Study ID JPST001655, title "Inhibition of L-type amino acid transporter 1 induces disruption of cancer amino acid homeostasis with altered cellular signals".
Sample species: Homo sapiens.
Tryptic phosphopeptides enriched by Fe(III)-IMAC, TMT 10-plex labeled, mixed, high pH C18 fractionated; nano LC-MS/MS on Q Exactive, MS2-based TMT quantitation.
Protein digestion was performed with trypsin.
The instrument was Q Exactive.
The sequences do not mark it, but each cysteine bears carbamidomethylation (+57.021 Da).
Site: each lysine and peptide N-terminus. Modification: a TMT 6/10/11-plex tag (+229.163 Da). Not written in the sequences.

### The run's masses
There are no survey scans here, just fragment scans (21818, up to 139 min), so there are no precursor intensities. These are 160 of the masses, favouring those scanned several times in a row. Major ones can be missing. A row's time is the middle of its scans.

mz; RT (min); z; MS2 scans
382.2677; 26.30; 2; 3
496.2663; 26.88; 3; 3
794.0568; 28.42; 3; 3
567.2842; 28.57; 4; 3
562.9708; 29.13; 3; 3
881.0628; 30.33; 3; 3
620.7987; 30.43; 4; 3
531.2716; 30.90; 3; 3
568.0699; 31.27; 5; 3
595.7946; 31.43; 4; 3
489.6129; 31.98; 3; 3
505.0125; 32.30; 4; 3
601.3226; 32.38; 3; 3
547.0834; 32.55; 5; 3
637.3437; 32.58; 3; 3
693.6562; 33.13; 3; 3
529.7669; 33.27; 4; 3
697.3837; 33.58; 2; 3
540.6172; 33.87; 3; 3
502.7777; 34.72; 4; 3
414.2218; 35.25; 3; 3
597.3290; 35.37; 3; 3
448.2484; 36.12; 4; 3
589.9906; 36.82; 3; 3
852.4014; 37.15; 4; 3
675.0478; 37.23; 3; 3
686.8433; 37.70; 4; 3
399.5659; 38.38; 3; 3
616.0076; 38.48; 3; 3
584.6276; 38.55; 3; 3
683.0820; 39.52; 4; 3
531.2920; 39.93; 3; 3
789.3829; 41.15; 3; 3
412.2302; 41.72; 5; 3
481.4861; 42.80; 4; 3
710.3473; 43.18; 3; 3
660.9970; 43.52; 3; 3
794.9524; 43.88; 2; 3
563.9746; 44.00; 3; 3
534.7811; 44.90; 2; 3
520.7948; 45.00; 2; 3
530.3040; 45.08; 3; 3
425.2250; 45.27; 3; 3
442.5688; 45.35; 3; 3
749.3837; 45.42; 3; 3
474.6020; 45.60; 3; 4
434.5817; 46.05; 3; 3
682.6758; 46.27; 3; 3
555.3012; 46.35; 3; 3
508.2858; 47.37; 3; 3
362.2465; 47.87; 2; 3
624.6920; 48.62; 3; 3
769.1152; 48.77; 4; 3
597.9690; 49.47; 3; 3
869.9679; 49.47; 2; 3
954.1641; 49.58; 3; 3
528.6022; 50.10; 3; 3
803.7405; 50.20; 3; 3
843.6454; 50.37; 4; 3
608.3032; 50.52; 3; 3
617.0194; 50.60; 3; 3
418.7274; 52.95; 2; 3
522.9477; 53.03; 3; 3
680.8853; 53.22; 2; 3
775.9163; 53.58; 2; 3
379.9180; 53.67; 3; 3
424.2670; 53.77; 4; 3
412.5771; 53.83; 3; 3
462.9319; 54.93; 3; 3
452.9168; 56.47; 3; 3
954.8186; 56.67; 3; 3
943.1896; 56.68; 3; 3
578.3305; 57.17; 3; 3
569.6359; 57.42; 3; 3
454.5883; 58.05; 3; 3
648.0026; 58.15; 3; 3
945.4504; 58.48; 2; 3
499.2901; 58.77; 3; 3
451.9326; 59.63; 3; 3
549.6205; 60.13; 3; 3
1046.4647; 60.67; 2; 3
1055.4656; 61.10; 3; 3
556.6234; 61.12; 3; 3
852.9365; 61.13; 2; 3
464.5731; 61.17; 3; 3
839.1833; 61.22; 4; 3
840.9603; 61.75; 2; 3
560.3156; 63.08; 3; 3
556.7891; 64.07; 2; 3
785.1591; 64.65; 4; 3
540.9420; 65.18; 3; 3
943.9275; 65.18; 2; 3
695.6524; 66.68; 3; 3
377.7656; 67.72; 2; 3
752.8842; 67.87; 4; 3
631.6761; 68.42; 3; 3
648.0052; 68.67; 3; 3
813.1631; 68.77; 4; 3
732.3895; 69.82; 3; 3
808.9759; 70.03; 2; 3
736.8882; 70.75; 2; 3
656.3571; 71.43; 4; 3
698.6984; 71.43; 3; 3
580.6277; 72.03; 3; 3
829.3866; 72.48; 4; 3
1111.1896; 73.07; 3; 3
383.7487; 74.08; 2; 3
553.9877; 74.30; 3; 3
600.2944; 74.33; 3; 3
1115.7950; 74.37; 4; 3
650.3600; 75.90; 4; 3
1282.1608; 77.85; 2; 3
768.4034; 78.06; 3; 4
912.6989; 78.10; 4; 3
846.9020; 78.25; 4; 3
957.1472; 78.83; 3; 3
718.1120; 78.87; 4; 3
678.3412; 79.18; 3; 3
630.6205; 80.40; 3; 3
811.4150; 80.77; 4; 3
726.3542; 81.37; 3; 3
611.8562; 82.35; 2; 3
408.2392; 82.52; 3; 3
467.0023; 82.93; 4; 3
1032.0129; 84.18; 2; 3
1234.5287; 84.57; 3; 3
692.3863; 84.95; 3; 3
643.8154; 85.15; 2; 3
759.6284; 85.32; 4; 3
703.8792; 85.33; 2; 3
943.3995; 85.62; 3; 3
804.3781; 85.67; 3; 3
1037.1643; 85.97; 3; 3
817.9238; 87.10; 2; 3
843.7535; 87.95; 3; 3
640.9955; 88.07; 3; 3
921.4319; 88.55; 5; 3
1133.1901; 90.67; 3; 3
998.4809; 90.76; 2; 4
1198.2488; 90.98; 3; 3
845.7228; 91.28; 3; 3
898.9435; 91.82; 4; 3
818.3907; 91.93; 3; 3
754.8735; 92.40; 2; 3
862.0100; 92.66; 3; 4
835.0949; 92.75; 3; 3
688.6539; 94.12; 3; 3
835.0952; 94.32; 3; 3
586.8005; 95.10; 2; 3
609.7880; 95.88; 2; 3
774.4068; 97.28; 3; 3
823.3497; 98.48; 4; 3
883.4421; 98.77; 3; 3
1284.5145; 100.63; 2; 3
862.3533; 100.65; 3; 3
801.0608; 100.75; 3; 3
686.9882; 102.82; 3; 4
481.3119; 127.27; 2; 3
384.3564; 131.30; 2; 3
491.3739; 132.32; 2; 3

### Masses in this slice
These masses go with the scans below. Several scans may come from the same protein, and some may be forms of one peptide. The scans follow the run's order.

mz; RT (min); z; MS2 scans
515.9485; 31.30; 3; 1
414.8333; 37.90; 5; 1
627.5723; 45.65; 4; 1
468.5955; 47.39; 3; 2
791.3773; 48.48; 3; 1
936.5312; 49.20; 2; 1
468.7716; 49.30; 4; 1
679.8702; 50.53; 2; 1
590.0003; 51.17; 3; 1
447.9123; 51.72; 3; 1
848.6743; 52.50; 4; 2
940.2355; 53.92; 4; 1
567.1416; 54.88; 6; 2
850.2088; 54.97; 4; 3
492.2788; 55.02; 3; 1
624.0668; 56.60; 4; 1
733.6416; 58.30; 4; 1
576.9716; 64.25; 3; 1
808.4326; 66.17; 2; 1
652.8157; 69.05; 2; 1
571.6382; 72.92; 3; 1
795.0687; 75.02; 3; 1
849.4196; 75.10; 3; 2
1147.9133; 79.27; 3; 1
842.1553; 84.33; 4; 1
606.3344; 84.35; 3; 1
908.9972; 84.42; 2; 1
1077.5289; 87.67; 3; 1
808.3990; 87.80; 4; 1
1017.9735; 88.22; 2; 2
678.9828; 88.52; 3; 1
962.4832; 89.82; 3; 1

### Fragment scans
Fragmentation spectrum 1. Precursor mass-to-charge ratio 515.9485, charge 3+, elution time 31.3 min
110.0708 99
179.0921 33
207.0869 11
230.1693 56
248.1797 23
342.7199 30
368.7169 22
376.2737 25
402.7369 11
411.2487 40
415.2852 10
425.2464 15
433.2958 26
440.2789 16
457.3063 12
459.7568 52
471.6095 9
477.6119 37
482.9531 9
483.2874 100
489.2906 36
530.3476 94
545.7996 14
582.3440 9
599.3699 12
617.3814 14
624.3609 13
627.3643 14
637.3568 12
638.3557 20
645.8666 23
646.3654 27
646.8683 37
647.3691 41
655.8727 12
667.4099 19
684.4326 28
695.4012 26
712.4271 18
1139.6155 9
Suggested sequence: ARPSAHS[Phospho]PGK (confident, 99%)
Identified fragments: 110.07 H immonium; 230.17 cleaved tag; 368.72 y5-H3PO4^2+; 376.27 y1; 415.29 y2-H2O; 425.25 b6^2+; 433.30 y2; 440.28 b2-NH3; 457.31 b2; 459.76 b7-H3PO4^2+; 483.29 parent-H3PO4^3+; 530.35 y3; 599.37 y4-H3PO4; 624.36 b4-NH3; 684.43 a5; 695.40 b5-NH3; 712.43 b5

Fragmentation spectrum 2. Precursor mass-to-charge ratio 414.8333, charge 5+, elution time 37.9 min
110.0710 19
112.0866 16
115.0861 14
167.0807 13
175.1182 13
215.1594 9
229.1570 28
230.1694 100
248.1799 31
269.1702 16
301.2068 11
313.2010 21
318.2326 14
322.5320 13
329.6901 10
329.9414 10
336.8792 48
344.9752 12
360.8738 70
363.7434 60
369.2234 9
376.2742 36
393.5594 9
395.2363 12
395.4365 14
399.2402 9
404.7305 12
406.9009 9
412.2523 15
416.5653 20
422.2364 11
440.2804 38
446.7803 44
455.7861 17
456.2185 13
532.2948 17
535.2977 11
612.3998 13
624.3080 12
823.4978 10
Suggested sequence: none found

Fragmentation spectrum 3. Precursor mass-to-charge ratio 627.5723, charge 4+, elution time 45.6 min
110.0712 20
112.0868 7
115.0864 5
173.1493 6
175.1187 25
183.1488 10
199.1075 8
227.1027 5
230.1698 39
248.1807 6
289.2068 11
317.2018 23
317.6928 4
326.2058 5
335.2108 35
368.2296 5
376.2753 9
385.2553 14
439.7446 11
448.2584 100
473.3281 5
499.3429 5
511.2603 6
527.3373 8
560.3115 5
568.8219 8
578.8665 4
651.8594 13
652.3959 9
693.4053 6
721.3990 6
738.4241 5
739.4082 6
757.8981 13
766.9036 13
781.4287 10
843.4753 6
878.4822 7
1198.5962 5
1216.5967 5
Suggested sequence: SPITTNHRPS[Phospho]PDPEQRPLR (confident, 98%)
Identified fragments: 110.07 H immonium; 112.09 R-NH3 immonium; 175.12 y1; 199.11 int PE-CO; 227.10 int PE; 230.17 cleaved tag; 289.21 a1; 317.20 b1; 335.21 y5^2+; 368.23 y3-NH3; 385.26 y3; 439.74 y7-NH3^2+; 448.26 y7^2+; 499.34 a3; 511.26 int PEQR; 527.34 b3; 560.31 b8-NH3^2+; 568.82 b8^2+; 651.86 b10-H3PO4^2+; 721.40 int PEQRPL; 757.90 b12-H3PO4^2+; 781.43 y6-NH3; 843.48 b6; 878.48 y7-NH3

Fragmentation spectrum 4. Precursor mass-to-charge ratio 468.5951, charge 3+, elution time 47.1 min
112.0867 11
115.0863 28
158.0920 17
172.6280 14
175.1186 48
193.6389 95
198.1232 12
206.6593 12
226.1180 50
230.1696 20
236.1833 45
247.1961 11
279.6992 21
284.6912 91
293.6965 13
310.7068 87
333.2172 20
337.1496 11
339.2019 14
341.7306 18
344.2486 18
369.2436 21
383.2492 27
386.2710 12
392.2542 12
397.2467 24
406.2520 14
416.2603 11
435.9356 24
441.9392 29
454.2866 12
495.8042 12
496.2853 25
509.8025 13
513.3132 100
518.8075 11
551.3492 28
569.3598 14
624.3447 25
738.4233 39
Suggested sequence: RLS[Phospho]PQPQIR (confident, 99%)
Identified fragments: 112.09 R-NH3 immonium; 158.09 y1-NH3; 175.12 y1; 193.64 b1^2+; 198.12 int PQ-CO; 226.12 int PQ; 230.17 cleaved tag; 284.69 b3-H3PO4^2+; 333.22 b4-H3PO4^2+; 339.20 int PQI; 386.27 b1; 397.25 b5-H3PO4^2+; 416.26 y3; 435.94 parent-H3PO4^3+; 496.29 y4-NH3; 509.80 b7-H3PO4^2+; 513.31 y4; 624.34 y5-NH3; 738.42 y6

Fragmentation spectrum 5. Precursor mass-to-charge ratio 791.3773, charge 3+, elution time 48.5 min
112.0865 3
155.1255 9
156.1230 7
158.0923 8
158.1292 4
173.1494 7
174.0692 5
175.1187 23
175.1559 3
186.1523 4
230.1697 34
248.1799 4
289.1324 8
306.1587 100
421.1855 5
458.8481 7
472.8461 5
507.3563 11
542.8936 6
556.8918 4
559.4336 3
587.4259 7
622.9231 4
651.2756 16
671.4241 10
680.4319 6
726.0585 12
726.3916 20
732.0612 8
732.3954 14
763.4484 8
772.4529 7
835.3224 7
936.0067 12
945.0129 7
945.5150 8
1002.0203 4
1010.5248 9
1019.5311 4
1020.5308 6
Suggested sequence: KKS[Phospho]VGGDS[Phospho]DTEDMR (fairly confident, 95%)
Identified fragments: 112.09 R-NH3 immonium; 158.09 y1-NH3; 175.12 y1; 230.17 cleaved tag; 289.13 y2-NH3; 306.16 y2; 421.19 y3; 472.85 b2^2+; 507.36 b3-H3PO4^2+; 556.89 b4-H3PO4^2+; 559.43 a1; 587.43 b1; 651.28 y5; 671.42 b7-H3PO4^2+; 835.32 y7-H3PO4

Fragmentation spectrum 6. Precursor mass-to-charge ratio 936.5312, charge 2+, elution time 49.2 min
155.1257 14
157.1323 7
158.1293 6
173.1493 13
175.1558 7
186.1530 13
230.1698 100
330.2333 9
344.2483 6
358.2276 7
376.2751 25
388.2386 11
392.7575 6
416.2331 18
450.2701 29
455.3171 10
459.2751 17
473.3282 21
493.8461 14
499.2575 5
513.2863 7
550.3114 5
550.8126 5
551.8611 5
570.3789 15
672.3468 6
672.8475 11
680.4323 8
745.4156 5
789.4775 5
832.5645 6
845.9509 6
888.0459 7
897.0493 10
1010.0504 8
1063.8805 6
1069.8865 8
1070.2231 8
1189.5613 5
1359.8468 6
Suggested sequence: GEPPAPKS[Phospho]PPK (confident, 99%)
Identified fragments: 230.17 cleaved tag; 376.28 y1; 388.24 a2; 416.23 b2; 455.32 y2-H2O; 473.33 y2; 513.29 b3; 570.38 y3

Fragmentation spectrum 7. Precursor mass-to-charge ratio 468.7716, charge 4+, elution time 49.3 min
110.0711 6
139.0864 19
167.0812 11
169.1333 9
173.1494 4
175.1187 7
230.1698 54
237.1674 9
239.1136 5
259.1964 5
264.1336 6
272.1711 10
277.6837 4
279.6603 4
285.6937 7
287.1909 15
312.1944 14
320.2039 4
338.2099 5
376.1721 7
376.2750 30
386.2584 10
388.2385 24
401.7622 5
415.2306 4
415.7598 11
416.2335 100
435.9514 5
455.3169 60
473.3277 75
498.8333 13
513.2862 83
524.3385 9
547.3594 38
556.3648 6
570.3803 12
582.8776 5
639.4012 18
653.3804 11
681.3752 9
Same neutral mass as scan 6, in a different charge state and at about the same time. Shared peaks include that scan's b2, b3, y1, y2 and y3.
Suggested sequence: GEPPAPKS[Phospho]PPK (confident, 99%)
Identified fragments: 230.17 cleaved tag; 237.17 y2^2+; 259.20 a1; 285.69 y3^2+; 287.19 b1; 320.20 y4-H3PO4^2+; 376.28 y1; 388.24 a2; 416.23 b2; 455.32 y2-H2O; 473.33 y2; 498.83 y5-H3PO4^2+; 513.29 b3; 547.36 y6-H3PO4^2+; 570.38 y3; 582.88 y7-H3PO4^2+; 639.40 y4-H3PO4; 653.38 a5; 681.38 b5

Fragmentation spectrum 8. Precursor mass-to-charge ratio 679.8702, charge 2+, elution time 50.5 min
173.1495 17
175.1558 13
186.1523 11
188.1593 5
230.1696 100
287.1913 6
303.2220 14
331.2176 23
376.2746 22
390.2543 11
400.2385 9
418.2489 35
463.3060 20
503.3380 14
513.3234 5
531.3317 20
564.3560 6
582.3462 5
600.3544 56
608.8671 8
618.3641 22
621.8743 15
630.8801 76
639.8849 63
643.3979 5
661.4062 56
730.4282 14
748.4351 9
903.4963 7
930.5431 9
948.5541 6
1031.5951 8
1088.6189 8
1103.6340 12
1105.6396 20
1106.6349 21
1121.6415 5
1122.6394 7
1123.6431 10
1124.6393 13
Suggested sequence: TSLS[Phospho]PTSK (confident, 98%)
Identified fragments: 230.17 cleaved tag; 303.22 a1; 331.22 b1; 376.27 y1; 390.25 a2; 400.24 b2-H2O; 418.25 b2; 463.31 y2; 503.34 a3; 513.32 b3-H2O; 531.33 b3; 564.36 y3; 600.35 b4-H3PO4; 630.88 parent-H3PO4^2+; 643.40 y4-H2O; 661.41 y4; 730.43 y5-H3PO4; 930.54 y7-H3PO4

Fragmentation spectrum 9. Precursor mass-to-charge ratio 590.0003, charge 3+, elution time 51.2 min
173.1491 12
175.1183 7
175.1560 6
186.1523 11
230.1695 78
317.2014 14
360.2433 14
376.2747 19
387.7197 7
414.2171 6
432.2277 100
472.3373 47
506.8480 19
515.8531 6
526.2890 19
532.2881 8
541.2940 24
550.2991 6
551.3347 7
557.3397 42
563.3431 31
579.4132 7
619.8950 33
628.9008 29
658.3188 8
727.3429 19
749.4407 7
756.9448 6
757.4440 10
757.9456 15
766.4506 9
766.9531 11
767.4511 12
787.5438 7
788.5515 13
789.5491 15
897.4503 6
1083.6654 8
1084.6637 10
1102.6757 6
Suggested sequence: SDPES[Phospho]PIKK (confident, 99%)
Identified fragments: 230.17 cleaved tag; 317.20 b1; 376.27 y1; 414.22 b2-H2O; 432.23 b2; 472.34 y4^2+; 506.85 y5-H3PO4^2+; 557.34 parent-H3PO4^3+; 619.90 y7-H3PO4^2+; 658.32 b4; 727.34 b5-H3PO4

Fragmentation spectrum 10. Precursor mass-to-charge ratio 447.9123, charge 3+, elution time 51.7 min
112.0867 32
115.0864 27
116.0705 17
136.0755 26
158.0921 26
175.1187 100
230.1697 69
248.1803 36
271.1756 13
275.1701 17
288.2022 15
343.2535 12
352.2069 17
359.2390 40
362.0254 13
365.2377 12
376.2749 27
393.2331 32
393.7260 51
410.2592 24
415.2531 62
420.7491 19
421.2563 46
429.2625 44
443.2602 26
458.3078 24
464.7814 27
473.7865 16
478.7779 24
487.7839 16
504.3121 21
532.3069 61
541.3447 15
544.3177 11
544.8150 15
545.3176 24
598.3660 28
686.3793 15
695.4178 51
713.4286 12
Suggested sequence: YRPGT[Phospho]VALR (confident, 99%)
Identified fragments: 112.09 R-NH3 immonium; 136.08 Y immonium; 158.09 y1-NH3; 175.12 y1; 230.17 cleaved tag; 271.18 y2-NH3; 275.17 b2^2+; 288.20 y2; 352.21 b4^2+; 359.24 y3; 365.24 a1; 393.23 b1; 393.73 b5-H3PO4^2+; 415.25 parent-H3PO4^3+; 443.26 b6-H3PO4^2+; 458.31 y4; 478.78 b7-H3PO4^2+; 532.31 b2-NH3; 541.34 y5-H3PO4; 598.37 y6-H3PO4; 686.38 b4-NH3; 695.42 y7-H3PO4

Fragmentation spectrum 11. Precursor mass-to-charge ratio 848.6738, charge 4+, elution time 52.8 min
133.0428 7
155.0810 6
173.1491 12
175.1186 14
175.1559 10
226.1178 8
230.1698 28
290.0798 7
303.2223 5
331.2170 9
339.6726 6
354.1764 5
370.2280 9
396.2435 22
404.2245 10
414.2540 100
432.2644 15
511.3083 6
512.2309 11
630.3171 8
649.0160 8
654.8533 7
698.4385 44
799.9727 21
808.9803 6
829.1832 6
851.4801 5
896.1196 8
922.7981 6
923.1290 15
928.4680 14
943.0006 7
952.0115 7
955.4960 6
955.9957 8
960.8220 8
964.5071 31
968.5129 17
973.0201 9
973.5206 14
Suggested sequence: TT[Phospho]PPPGAQCEVPASPQRPSRPGALPEQTR (leaning, 65%); else TTPPPGAQCEVPAS[Phospho]PQRPSRPGALPEQTR (doubtful, 20%)
Positional isomers that this scan does not fully resolve.
Identified fragments for the leading candidate: 133.04 C(cam) immonium; 155.08 int PG; 175.12 y1; 226.12 int PQ; 230.17 cleaved tag; 290.08 int CE; 303.22 a1; 331.22 b1; 354.18 int PGAQ; 404.22 y3; 414.25 b2-H3PO4; 511.31 b3-H3PO4; 512.23 b2; 630.32 y5; 649.02 y18^3+; 654.85 y12^2+; 896.12 y25^3+; 928.47 y26^3+; 960.82 y27^3+; 964.51 y18-NH3^2+; 968.51 y9; 973.02 y18^2+; 973.52 y18^2+ 13C

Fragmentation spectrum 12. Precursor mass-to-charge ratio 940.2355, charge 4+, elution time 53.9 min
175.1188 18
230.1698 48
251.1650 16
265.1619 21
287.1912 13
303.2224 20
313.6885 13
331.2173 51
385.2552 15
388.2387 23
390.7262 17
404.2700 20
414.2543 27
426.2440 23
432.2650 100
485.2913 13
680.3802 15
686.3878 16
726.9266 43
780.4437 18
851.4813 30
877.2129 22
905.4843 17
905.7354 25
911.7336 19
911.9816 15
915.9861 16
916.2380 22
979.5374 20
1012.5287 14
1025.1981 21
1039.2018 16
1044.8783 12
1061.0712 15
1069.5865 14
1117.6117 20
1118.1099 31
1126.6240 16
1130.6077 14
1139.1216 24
Suggested sequence: TTPPPGAQCEVPAS[Phospho]PQRPSRPGALPEQTRPLR (doubtful, 35%); else TTPPPGAQCEVPASPQRPS[Phospho]RPGALPEQTRPLR (doubtful, 15%); else TTPPPGAQCEVPASPQRPSRPGALPEQT[Phospho]RPLR (doubtful, 10%)
Positional isomers that this scan does not fully resolve.
Identified fragments for the leading candidate: 175.12 y1; 230.17 cleaved tag; 303.22 a1; 331.22 b1; 385.26 y3; 404.27 a2; 414.25 b2-H2O; 432.27 b2; 780.44 b6; 851.48 b7; 979.54 b8

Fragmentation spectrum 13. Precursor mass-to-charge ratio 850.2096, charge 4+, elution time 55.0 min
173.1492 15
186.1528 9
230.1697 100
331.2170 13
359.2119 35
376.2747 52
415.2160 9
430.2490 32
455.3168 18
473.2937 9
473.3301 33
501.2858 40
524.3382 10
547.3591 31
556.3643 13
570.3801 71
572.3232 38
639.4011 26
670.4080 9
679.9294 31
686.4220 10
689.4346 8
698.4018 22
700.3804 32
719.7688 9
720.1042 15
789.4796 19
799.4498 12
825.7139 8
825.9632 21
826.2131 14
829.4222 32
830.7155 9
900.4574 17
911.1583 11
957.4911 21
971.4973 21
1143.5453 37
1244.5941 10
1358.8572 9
Compared with scan 7, this peptide measures about 1525.75 Da heavier. Shared peaks include scan 7's y1, y2 and y3.
Suggested sequence: EAAAQEAGADTPGKGEPPAPKS[Phospho]PPK (confident, 99%)
Identified fragments: 230.17 cleaved tag; 331.22 a1; 359.21 b1; 376.27 y1; 430.25 b2; 455.32 y2-H2O; 473.29 a3; 473.33 y2; 501.29 b3; 547.36 y6-H3PO4^2+; 570.38 y3; 572.32 b4; 639.40 y4-H3PO4; 679.93 y9-H3PO4^2+; 698.40 int PGKGE; 700.38 b5; 825.71 parent-H3PO4^4+; 825.96 parent-H3PO4^4+ 13C; 826.21 parent-H3PO4^4+ 13C2; 829.42 b6; 900.46 b7; 971.50 b16^2+; 1143.55 b10; 1244.59 b11; 1358.86 y9-H3PO4

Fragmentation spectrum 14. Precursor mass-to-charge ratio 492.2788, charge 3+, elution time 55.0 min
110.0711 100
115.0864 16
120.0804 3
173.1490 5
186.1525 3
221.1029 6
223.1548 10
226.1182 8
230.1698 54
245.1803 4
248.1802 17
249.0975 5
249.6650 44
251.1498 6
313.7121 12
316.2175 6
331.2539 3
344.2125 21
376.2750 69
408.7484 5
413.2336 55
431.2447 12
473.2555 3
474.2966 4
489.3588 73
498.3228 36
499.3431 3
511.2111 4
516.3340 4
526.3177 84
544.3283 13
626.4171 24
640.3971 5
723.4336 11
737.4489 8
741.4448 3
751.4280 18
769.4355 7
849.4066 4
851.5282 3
Suggested sequence: NS[Phospho]LPQHLK (confident, 99%)
Identified fragments: 110.07 H immonium; 223.15 int HL-CO; 226.12 int PQ; 230.17 cleaved tag; 245.18 y2^2+; 251.15 int HL; 313.71 y3^2+; 316.22 a1; 344.21 b1; 376.28 y1; 413.23 b2-H3PO4; 474.30 y6-NH3^2+; 489.36 y2; 511.21 b2; 526.32 b3-H3PO4; 626.42 y3; 737.45 y4-NH3; 751.43 b5-H3PO4; 849.41 b5; 851.53 y5

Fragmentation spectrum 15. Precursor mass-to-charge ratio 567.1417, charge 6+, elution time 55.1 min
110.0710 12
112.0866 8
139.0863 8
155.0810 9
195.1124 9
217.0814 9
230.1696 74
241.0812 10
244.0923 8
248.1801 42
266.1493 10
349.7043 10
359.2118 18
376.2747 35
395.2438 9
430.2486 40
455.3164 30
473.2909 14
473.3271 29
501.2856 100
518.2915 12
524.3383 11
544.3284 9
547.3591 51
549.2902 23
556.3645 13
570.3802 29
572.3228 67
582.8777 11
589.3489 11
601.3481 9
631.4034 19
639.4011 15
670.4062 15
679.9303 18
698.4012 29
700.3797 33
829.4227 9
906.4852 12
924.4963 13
Same neutral mass as scan 13, at another charge and at about the same time. Shared peaks include that scan's b2, b3, b4, b5, b6, y1, y2 and y3.
Suggested sequence: EAAAQEAGADTPGKGEPPAPKS[Phospho]PPK (confident, 99%)
Identified fragments: 155.08 int PG; 195.11 int PP; 217.08 int DT; 230.17 cleaved tag; 244.09 int GAD; 266.15 int PPA; 359.21 b1; 376.27 y1; 430.25 b2; 455.32 y2-H2O; 473.29 a3; 473.33 y2; 501.29 b3; 544.33 a4; 547.36 y6-H3PO4^2+; 570.38 y3; 572.32 b4; 582.88 y7-H3PO4^2+; 601.35 int GKGE; 631.40 y8-H3PO4^2+; 639.40 y4-H3PO4; 679.93 y9-H3PO4^2+; 698.40 int PGKGE; 700.38 b5; 829.42 b6

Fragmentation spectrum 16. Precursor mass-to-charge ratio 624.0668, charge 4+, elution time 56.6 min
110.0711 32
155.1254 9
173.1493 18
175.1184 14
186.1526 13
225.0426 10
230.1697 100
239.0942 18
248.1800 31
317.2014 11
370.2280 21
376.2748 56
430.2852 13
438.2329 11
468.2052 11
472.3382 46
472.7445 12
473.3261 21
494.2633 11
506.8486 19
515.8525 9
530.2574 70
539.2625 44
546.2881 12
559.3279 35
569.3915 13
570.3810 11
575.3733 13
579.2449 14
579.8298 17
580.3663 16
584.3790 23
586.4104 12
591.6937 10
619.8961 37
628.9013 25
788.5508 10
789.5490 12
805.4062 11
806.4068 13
Against scan 9, the neutral mass is about 725.26 Da heavier. Recurring here: that scan's b1, y1 and y4^2+.
Suggested sequence: SLECRS[Phospho]DPES[Phospho]PIKK (confident, 99%)
Identified fragments: 230.17 cleaved tag; 317.20 b1; 376.27 y1; 430.29 b2; 438.23 b5^2+; 472.34 y4^2+; 472.74 b6-H3PO4^2+; 506.85 y5-H3PO4^2+; 530.26 b7-H3PO4^2+; 559.33 b3; 579.24 b7^2+; 619.90 y7-H3PO4^2+

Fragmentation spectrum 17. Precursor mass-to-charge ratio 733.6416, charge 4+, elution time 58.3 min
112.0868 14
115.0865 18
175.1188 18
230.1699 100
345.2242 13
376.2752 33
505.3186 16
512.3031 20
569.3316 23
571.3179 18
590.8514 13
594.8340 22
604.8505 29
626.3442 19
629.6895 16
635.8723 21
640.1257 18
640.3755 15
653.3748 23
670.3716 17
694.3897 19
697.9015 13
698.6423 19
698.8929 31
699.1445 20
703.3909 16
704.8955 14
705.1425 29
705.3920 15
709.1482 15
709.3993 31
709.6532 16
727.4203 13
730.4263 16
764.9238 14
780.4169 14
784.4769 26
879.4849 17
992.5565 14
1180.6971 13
Suggested sequence: EAGRPGVLQAPPGS[Phospho]PRPLDRPEGLR (fairly confident, 90%)
Identified fragments: 112.09 R-NH3 immonium; 175.12 y1; 230.17 cleaved tag; 345.22 y3; 569.33 b9^2+; 571.32 y5; 604.85 b10^2+; 626.34 b4-NH3; 653.37 b11^2+; 709.15 parent-H3PO4^4+; 709.40 parent-H3PO4^4+ 13C; 709.65 parent-H3PO4^4+ 13C2; 727.42 y6; 764.92 b14-H3PO4^2+; 780.42 b6-NH3; 879.48 b7-NH3

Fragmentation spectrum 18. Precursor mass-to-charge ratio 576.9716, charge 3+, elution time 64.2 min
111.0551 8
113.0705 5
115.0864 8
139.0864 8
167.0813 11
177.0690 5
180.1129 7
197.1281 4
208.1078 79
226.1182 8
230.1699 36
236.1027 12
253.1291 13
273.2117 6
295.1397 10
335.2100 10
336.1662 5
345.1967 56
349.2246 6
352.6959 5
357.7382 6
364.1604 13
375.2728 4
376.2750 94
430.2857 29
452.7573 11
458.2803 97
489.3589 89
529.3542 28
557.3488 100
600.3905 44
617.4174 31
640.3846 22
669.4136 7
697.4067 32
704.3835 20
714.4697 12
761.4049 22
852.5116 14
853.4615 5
Suggested sequence: DLVM[Oxidation]GSS[Phospho]PQLK (leaning, 80%); else DLVM[Oxidation]GS[Phospho]SPQLK (doubtful, 15%)
Positional isomers that this scan does not fully resolve.
Identified fragments for the leading candidate: 226.12 int PQ; 230.17 cleaved tag; 345.20 b1; 349.22 y4-NH3^2+; 357.74 y4^2+; 376.28 y1; 430.29 a2; 458.28 b2; 489.36 y2; 529.35 a3; 557.35 b3; 600.39 y3-NH3; 617.42 y3; 640.38 b4-CH4SO; 697.41 b5-CH4SO; 704.38 b4; 714.47 y4; 761.40 b5

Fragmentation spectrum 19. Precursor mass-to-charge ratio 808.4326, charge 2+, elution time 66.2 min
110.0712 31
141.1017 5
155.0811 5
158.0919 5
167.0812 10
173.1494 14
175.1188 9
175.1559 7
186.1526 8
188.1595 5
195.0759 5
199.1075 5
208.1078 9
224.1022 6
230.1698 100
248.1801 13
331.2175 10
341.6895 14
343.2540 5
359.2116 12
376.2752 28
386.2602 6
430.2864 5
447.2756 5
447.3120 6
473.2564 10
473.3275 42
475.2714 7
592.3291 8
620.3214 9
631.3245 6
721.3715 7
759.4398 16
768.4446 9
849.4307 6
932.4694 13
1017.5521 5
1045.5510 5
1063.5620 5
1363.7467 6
Suggested sequence: ENFTQT[Phospho]LPK (confident, 99%)
Identified fragments: 230.17 cleaved tag; 331.22 a1; 359.21 b1; 376.28 y1; 473.26 b2; 473.33 y2; 592.33 a3; 620.32 b3; 721.37 b4; 759.44 parent-H3PO4^2+; 849.43 b5; 932.47 b6-H3PO4; 1045.55 b7-H3PO4

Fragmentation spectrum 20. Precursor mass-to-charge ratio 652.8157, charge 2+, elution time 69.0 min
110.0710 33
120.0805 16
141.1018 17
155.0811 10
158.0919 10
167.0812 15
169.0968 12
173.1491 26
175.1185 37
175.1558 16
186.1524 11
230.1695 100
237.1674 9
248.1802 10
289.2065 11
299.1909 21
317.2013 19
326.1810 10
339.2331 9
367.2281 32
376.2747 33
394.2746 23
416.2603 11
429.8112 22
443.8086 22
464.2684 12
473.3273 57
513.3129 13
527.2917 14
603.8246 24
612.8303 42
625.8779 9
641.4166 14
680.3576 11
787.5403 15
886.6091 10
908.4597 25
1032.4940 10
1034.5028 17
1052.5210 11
Suggested sequence: S[Phospho]PGPFFSTR (leaning, 80%)
Identified fragments: 120.08 F immonium; 158.09 y1-NH3; 175.12 y1; 230.17 cleaved tag; 603.82 parent-H3PO4^2+; 908.46 y8

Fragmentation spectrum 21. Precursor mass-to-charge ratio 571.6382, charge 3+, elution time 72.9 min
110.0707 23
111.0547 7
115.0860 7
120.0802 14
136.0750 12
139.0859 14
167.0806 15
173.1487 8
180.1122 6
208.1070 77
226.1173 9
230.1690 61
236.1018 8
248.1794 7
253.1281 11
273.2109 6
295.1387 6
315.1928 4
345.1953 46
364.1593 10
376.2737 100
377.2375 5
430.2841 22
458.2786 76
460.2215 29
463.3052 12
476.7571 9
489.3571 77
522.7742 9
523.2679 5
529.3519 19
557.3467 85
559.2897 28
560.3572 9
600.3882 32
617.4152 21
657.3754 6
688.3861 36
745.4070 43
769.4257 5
Suggested sequence: DLVMGSS[Phospho]PQLK (fairly confident, 90%); else DLVMGS[Phospho]SPQLK (doubtful, 10%)
Positional isomers that this scan does not fully resolve.
Identified fragments for the leading candidate: 226.12 int PQ; 230.17 cleaved tag; 345.20 b1; 376.27 y1; 430.28 a2; 458.28 b2; 489.36 y2; 529.35 a3; 557.35 b3; 600.39 y3-NH3; 617.42 y3; 688.39 b4; 745.41 b5

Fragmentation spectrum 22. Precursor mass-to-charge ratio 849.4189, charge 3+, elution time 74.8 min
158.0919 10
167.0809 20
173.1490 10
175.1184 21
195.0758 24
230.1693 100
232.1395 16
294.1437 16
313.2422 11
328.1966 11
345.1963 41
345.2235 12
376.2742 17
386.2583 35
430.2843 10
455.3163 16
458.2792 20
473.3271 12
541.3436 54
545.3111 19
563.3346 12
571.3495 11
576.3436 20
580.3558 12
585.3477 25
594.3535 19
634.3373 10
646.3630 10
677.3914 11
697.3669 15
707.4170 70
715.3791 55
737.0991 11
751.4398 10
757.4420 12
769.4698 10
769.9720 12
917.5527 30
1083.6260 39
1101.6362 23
Suggested sequence: DLSTS[Phospho]PKPS[Phospho]PIPS[Phospho]PVLGR (fairly confident, 95%)
Identified fragments: 158.09 y1-NH3; 175.12 y1; 230.17 cleaved tag; 232.14 y2; 328.20 y3-NH3; 345.20 b1; 345.22 y3; 430.28 a2; 455.32 int PK; 458.28 b2; 541.34 y5; 545.31 b3; 585.35 b7-H3PO4^2+; 634.34 b7^2+; 646.36 b4; 707.42 y7-H3PO4; 715.38 b5-H3PO4; 917.55 y9-H3PO4

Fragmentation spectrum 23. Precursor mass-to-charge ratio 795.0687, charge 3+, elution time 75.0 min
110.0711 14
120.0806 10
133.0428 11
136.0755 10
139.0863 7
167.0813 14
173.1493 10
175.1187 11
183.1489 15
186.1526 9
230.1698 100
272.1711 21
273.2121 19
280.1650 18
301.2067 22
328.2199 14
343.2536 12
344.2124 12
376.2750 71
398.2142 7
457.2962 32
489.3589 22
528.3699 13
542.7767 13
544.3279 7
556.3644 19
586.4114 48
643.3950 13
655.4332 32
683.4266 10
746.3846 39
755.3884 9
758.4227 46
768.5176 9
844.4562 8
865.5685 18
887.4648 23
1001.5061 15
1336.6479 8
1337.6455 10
Suggested sequence: LNVSDENTASCPLS[Phospho]PIK (confident, 99%)
Identified fragments: 133.04 C(cam) immonium; 230.17 cleaved tag; 328.22 y4-H3PO4^2+; 343.25 b1; 376.28 y1; 457.30 b2; 489.36 y2; 528.37 a3; 556.36 b3; 586.41 y3; 643.40 b4; 655.43 y4-H3PO4; 758.42 b5; 768.52 y5-H3PO4; 865.57 y6-H3PO4; 887.46 b6; 1001.51 b7

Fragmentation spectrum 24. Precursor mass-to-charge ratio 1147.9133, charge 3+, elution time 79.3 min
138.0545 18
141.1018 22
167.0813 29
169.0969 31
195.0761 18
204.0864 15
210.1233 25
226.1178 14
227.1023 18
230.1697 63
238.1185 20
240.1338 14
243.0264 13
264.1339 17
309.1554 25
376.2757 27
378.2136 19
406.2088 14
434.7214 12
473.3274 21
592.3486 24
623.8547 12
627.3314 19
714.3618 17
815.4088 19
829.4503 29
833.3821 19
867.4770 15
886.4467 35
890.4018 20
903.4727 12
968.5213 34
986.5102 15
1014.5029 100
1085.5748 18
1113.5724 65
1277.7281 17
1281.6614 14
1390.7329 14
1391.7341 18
Suggested sequence: not identified

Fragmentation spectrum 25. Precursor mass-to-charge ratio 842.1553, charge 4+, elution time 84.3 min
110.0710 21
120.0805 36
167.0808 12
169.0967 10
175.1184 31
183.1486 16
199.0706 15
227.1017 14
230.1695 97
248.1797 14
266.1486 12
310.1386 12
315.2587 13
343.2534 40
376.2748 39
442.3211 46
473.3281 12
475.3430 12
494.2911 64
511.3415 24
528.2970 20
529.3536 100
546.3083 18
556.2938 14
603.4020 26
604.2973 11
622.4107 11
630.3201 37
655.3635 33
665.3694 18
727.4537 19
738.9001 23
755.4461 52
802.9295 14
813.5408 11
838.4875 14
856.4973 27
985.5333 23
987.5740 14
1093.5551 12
Suggested sequence: no confident match

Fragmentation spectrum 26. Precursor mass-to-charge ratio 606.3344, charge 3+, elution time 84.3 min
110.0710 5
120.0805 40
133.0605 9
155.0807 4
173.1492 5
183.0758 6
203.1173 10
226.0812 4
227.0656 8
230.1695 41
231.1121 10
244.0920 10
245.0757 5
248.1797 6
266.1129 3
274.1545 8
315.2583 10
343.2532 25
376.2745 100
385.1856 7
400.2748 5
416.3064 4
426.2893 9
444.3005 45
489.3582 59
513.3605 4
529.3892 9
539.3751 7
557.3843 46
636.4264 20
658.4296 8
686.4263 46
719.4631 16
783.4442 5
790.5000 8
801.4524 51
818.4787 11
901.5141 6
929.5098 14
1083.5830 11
Suggested sequence: LTLEDQAT[Phospho]FIK (confident, 99%)
Identified fragments: 120.08 F immonium; 227.07 int ED-H2O; 230.17 cleaved tag; 244.09 int DQ; 245.08 int ED; 315.26 a1; 343.25 b1; 376.27 y1; 416.31 a2; 426.29 b2-H2O; 444.30 b2; 489.36 y2; 529.39 a3; 539.38 b3-H2O; 557.38 b3; 636.43 y3; 658.43 a4; 686.43 b4; 719.46 y4-H3PO4; 783.44 b5-H2O; 790.50 y5-H3PO4; 801.45 b5; 901.51 a6; 929.51 b6; 1083.58 b8-H3PO4

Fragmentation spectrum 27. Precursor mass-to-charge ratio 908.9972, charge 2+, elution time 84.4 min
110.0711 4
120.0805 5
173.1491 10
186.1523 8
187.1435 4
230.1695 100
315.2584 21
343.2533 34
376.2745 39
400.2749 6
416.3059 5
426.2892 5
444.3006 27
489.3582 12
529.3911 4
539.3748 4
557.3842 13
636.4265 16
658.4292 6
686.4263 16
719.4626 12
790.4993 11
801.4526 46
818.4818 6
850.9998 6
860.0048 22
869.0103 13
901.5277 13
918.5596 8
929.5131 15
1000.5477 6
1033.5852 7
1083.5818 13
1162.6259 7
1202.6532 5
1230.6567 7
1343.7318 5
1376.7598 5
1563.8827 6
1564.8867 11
Same neutral mass as scan 26, in a different charge state and at about the same time. Shared peaks include that scan's b2, b3, b4, b5, b6, y1, y2 and y3.
Suggested sequence: LTLEDQAT[Phospho]FIK (confident, 99%)
Identified fragments: 120.08 F immonium; 230.17 cleaved tag; 315.26 a1; 343.25 b1; 376.27 y1; 416.31 a2; 426.29 b2-H2O; 444.30 b2; 489.36 y2; 529.39 a3; 539.37 b3-H2O; 557.38 b3; 636.43 y3; 658.43 a4; 686.43 b4; 719.46 y4-H3PO4; 790.50 y5-H3PO4; 801.45 b5; 860.00 parent-H3PO4^2+; 918.56 y6-H3PO4; 929.51 b6; 1000.55 b7; 1033.59 y7-H3PO4; 1083.58 b8-H3PO4; 1162.63 y8-H3PO4; 1230.66 b9-H3PO4; 1343.73 b10-H3PO4; 1376.76 y10-H3PO4

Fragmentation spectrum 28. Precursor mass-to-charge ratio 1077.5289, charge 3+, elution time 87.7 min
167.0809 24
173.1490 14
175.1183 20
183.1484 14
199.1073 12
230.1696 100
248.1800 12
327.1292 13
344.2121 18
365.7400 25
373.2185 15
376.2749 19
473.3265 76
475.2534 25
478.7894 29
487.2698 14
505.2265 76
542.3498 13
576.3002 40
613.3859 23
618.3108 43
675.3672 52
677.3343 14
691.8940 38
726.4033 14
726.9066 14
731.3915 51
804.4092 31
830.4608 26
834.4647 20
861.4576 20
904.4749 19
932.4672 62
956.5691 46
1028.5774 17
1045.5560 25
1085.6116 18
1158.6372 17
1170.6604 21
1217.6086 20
Suggested sequence: NMTVEQLLTGS[Phospho]PTS[Phospho]PTVEPEKPTR (tentative, 60%); else NMTVEQLLTGSPT[Phospho]S[Phospho]PTVEPEKPTR (doubtful, 15%); else NMTVEQLLT[Phospho]GS[Phospho]PTSPTVEPEKPTR (doubtful, 10%); else NMTVEQLLT[Phospho]GSPTS[Phospho]PTVEPEKPTR (doubtful, 10%)
Positional isomers that this scan does not fully resolve.
Identified fragments for the leading candidate: 175.12 y1; 199.11 int PT; 230.17 cleaved tag; 344.21 b1; 365.74 y4^2+; 373.22 y3; 475.25 b2; 478.79 y6^2+; 576.30 b3; 675.37 b4; 691.89 y10^2+; 726.40 y11-H3PO4^2+; 726.91 y11-H3PO4^2+ 13C; 804.41 b5; 904.47 a6; 932.47 b6; 956.57 y6; 1045.56 b7; 1085.61 y7; 1158.64 b8

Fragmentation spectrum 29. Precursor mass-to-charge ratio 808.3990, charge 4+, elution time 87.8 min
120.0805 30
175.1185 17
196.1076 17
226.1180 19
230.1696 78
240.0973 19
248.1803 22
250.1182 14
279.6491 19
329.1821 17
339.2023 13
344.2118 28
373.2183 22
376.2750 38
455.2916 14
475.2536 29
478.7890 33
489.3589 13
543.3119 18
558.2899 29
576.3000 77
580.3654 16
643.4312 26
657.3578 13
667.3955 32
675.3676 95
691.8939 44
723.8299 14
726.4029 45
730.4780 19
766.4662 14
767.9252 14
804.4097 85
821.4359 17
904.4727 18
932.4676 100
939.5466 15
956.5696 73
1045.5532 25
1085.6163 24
Suggested sequence: NMTVEQLLTGS[Phospho]PTS[Phospho]PTVEPEKPTR (leaning, 70%); else NMTVEQLLT[Phospho]GSPTS[Phospho]PTVEPEKPTR (doubtful, 15%); else NMTVEQLLTGSPT[Phospho]S[Phospho]PTVEPEKPTR (doubtful, 10%)
Positional isomers that this scan does not fully resolve.
Identified fragments for the leading candidate: 175.12 y1; 230.17 cleaved tag; 344.21 b1; 373.22 y3; 475.25 b2; 478.79 y6^2+; 543.31 y7^2+; 558.29 b3-H2O; 576.30 b3; 657.36 b4-H2O; 675.37 b4; 691.89 y10^2+; 726.40 y11-H3PO4^2+; 730.48 y4; 804.41 b5; 904.47 a6; 932.47 b6; 939.55 y6-NH3; 956.57 y6; 1045.55 b7; 1085.62 y7

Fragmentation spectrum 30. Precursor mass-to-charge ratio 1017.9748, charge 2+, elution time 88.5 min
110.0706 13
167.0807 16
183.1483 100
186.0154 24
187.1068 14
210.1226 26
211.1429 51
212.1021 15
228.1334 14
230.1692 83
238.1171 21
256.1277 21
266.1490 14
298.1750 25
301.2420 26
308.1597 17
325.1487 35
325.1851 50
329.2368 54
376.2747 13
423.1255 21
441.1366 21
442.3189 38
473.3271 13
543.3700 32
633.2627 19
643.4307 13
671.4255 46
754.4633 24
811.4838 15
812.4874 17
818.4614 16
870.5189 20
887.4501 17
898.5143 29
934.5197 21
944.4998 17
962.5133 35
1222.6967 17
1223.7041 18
Suggested sequence: VLTQM[Oxidation]GSPLNPIS[Phospho]SVS[Phospho] (tentative, 40%); else VLTQM[Oxidation]GSPLNPISS[Phospho]VS[Phospho] (doubtful, 30%); else VLTQM[Oxidation]GSPLNPIS[Phospho]S[Phospho]VS (doubtful, 10%); else VLTQM[Oxidation]GS[Phospho]PLNPISSVS[Phospho] (doubtful, 5%)
Positional isomers that this scan does not fully resolve.
Identified fragments for the leading candidate: 186.02 y1; 187.11 y2-H3PO4; 230.17 cleaved tag; 298.18 int SPL; 301.24 a1; 325.19 int PLN; 329.24 b1; 441.14 y4-H3PO4; 442.32 b2; 543.37 b3; 643.43 a4; 671.43 b4; 754.46 b5-CH4SO; 811.48 b6-CH4SO; 818.46 b5; 898.51 b7-CH4SO; 934.52 a7; 944.50 b7-H2O; 962.51 b7; 1222.70 b10-CH4SO; 1223.70 b10-CH4SO 13C

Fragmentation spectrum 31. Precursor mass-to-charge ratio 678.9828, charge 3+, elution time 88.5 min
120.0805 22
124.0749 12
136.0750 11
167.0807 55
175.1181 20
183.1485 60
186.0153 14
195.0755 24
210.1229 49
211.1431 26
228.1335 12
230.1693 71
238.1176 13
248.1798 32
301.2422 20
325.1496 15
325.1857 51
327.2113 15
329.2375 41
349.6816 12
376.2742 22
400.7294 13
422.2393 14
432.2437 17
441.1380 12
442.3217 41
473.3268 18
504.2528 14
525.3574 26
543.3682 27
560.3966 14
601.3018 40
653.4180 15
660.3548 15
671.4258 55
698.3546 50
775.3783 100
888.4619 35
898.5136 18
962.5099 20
Suggested sequence: VLTQM[Oxidation]GSPLNPIS[Phospho]S[Phospho]VS (tentative, 45%); else VLTQM[Oxidation]GSPLNPIS[Phospho]SVS[Phospho] (doubtful, 20%); else VLTQM[Oxidation]GSPLNPISS[Phospho]VS[Phospho] (doubtful, 15%)
Positional isomers that this scan does not fully resolve.
Identified fragments for the leading candidate: 230.17 cleaved tag; 301.24 a1; 325.19 int PLN; 329.24 b1; 422.24 int PLNP; 441.14 y4-H3PO4; 442.32 b2; 525.36 b3-H2O; 543.37 b3; 653.42 b4-H2O; 671.43 b4; 898.51 b7-CH4SO; 962.51 b7

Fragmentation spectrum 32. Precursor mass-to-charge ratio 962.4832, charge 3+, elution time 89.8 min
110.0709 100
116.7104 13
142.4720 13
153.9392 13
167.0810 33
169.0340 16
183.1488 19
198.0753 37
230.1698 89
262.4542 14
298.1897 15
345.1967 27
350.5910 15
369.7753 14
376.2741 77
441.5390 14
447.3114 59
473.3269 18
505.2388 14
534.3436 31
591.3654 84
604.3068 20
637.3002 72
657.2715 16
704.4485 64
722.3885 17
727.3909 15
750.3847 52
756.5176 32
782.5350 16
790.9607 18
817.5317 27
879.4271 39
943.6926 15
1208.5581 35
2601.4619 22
Suggested sequence: no confident match

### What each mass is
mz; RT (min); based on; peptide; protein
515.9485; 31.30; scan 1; ARPSAHS[Phospho]PGK; TNRC18
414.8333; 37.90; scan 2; unknown; -
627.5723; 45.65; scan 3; SPITTNHRPS[Phospho]PDPEQRPLR; ETV6
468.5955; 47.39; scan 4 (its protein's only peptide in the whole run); RLS[Phospho]PQPQIR; CCDC14 (rests on one peptide)
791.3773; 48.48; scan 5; KKS[Phospho]VGGDS[Phospho]DTEDMR; TASOR
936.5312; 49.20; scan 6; GEPPAPKS[Phospho]PPK; FMNL1
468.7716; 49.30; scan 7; GEPPAPKS[Phospho]PPK; FMNL1
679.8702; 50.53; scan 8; TSLS[Phospho]PTSK; EHBP1
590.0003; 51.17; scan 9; SDPES[Phospho]PIKK; EHBP1
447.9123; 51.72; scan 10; YRPGT[Phospho]VALR; H3-3A (or a close relative)
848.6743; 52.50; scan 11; TT[Phospho]PPPGAQCEVPASPQRPSRPGALPEQTR (site uncertain); PAIP1
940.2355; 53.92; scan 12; TTPPPGAQCEVPAS[Phospho]PQRPSRPGALPEQTRPLR (only a guess); PAIP1, if the peptide is right
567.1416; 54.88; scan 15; EAAAQEAGADTPGKGEPPAPKS[Phospho]PPK; FMNL1
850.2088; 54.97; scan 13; EAAAQEAGADTPGKGEPPAPKS[Phospho]PPK; FMNL1
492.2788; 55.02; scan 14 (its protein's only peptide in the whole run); NS[Phospho]LPQHLK; IL10RB (rests on one peptide)
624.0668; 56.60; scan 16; SLECRS[Phospho]DPES[Phospho]PIKK; EHBP1
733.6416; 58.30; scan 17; EAGRPGVLQAPPGS[Phospho]PRPLDRPEGLR; TNRC18
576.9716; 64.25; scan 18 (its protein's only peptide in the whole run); DLVM[Oxidation]GSS[Phospho]PQLK (site uncertain); SOWAHC (rests on one peptide)
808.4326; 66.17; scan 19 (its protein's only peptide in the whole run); ENFTQT[Phospho]LPK; FAM171B (rests on one peptide)
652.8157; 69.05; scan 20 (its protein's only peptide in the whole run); S[Phospho]PGPFFSTR (uncertain); RTEL1, if the peptide is right (rests on one peptide)
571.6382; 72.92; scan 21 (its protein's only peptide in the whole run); DLVMGSS[Phospho]PQLK (site uncertain); SOWAHC (rests on one peptide)
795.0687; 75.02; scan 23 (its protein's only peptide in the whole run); LNVSDENTASCPLS[Phospho]PIK; LCORL (rests on one peptide)
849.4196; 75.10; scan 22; DLSTS[Phospho]PKPS[Phospho]PIPS[Phospho]PVLGR; EHBP1
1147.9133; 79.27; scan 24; unknown; -
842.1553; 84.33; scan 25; unknown; -
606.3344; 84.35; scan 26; LTLEDQAT[Phospho]FIK; DAG1
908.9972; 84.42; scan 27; LTLEDQAT[Phospho]FIK; DAG1
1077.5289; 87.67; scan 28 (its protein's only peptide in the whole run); NMTVEQLLTGS[Phospho]PTS[Phospho]PTVEPEKPTR (site uncertain); UBE2O (rests on one peptide)
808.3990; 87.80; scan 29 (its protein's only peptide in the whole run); NMTVEQLLTGS[Phospho]PTS[Phospho]PTVEPEKPTR (site uncertain); UBE2O (rests on one peptide)
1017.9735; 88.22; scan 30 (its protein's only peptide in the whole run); VLTQM[Oxidation]GSPLNPIS[Phospho]SVS[Phospho] (site uncertain); SMAD5 (rests on one peptide)
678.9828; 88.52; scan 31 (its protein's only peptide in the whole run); VLTQM[Oxidation]GSPLNPIS[Phospho]S[Phospho]VS (only a guess); SMAD5, if the peptide is right (rests on one peptide)
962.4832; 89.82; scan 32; unknown; -

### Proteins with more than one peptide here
- Scans 1 and 17: 2 peptides of Trinucleotide repeat-containing gene 18 protein (TNRC18, O15417). These scans cover residues 403-427 and 2710-2719 of its 2968 residues.
- Scans 6, 7, 13 and 15: 2 peptides of Formin-like protein 1 (FMNL1, O95466). These scans cover residues 1010-1034 of its 1100 residues.
- Scans 8, 9, 16 and 22: 4 peptides of EH domain-binding protein 1 (EHBP1, Q8NDI1). These scans cover residues 424-441 and 742-763 of its 1231 residues.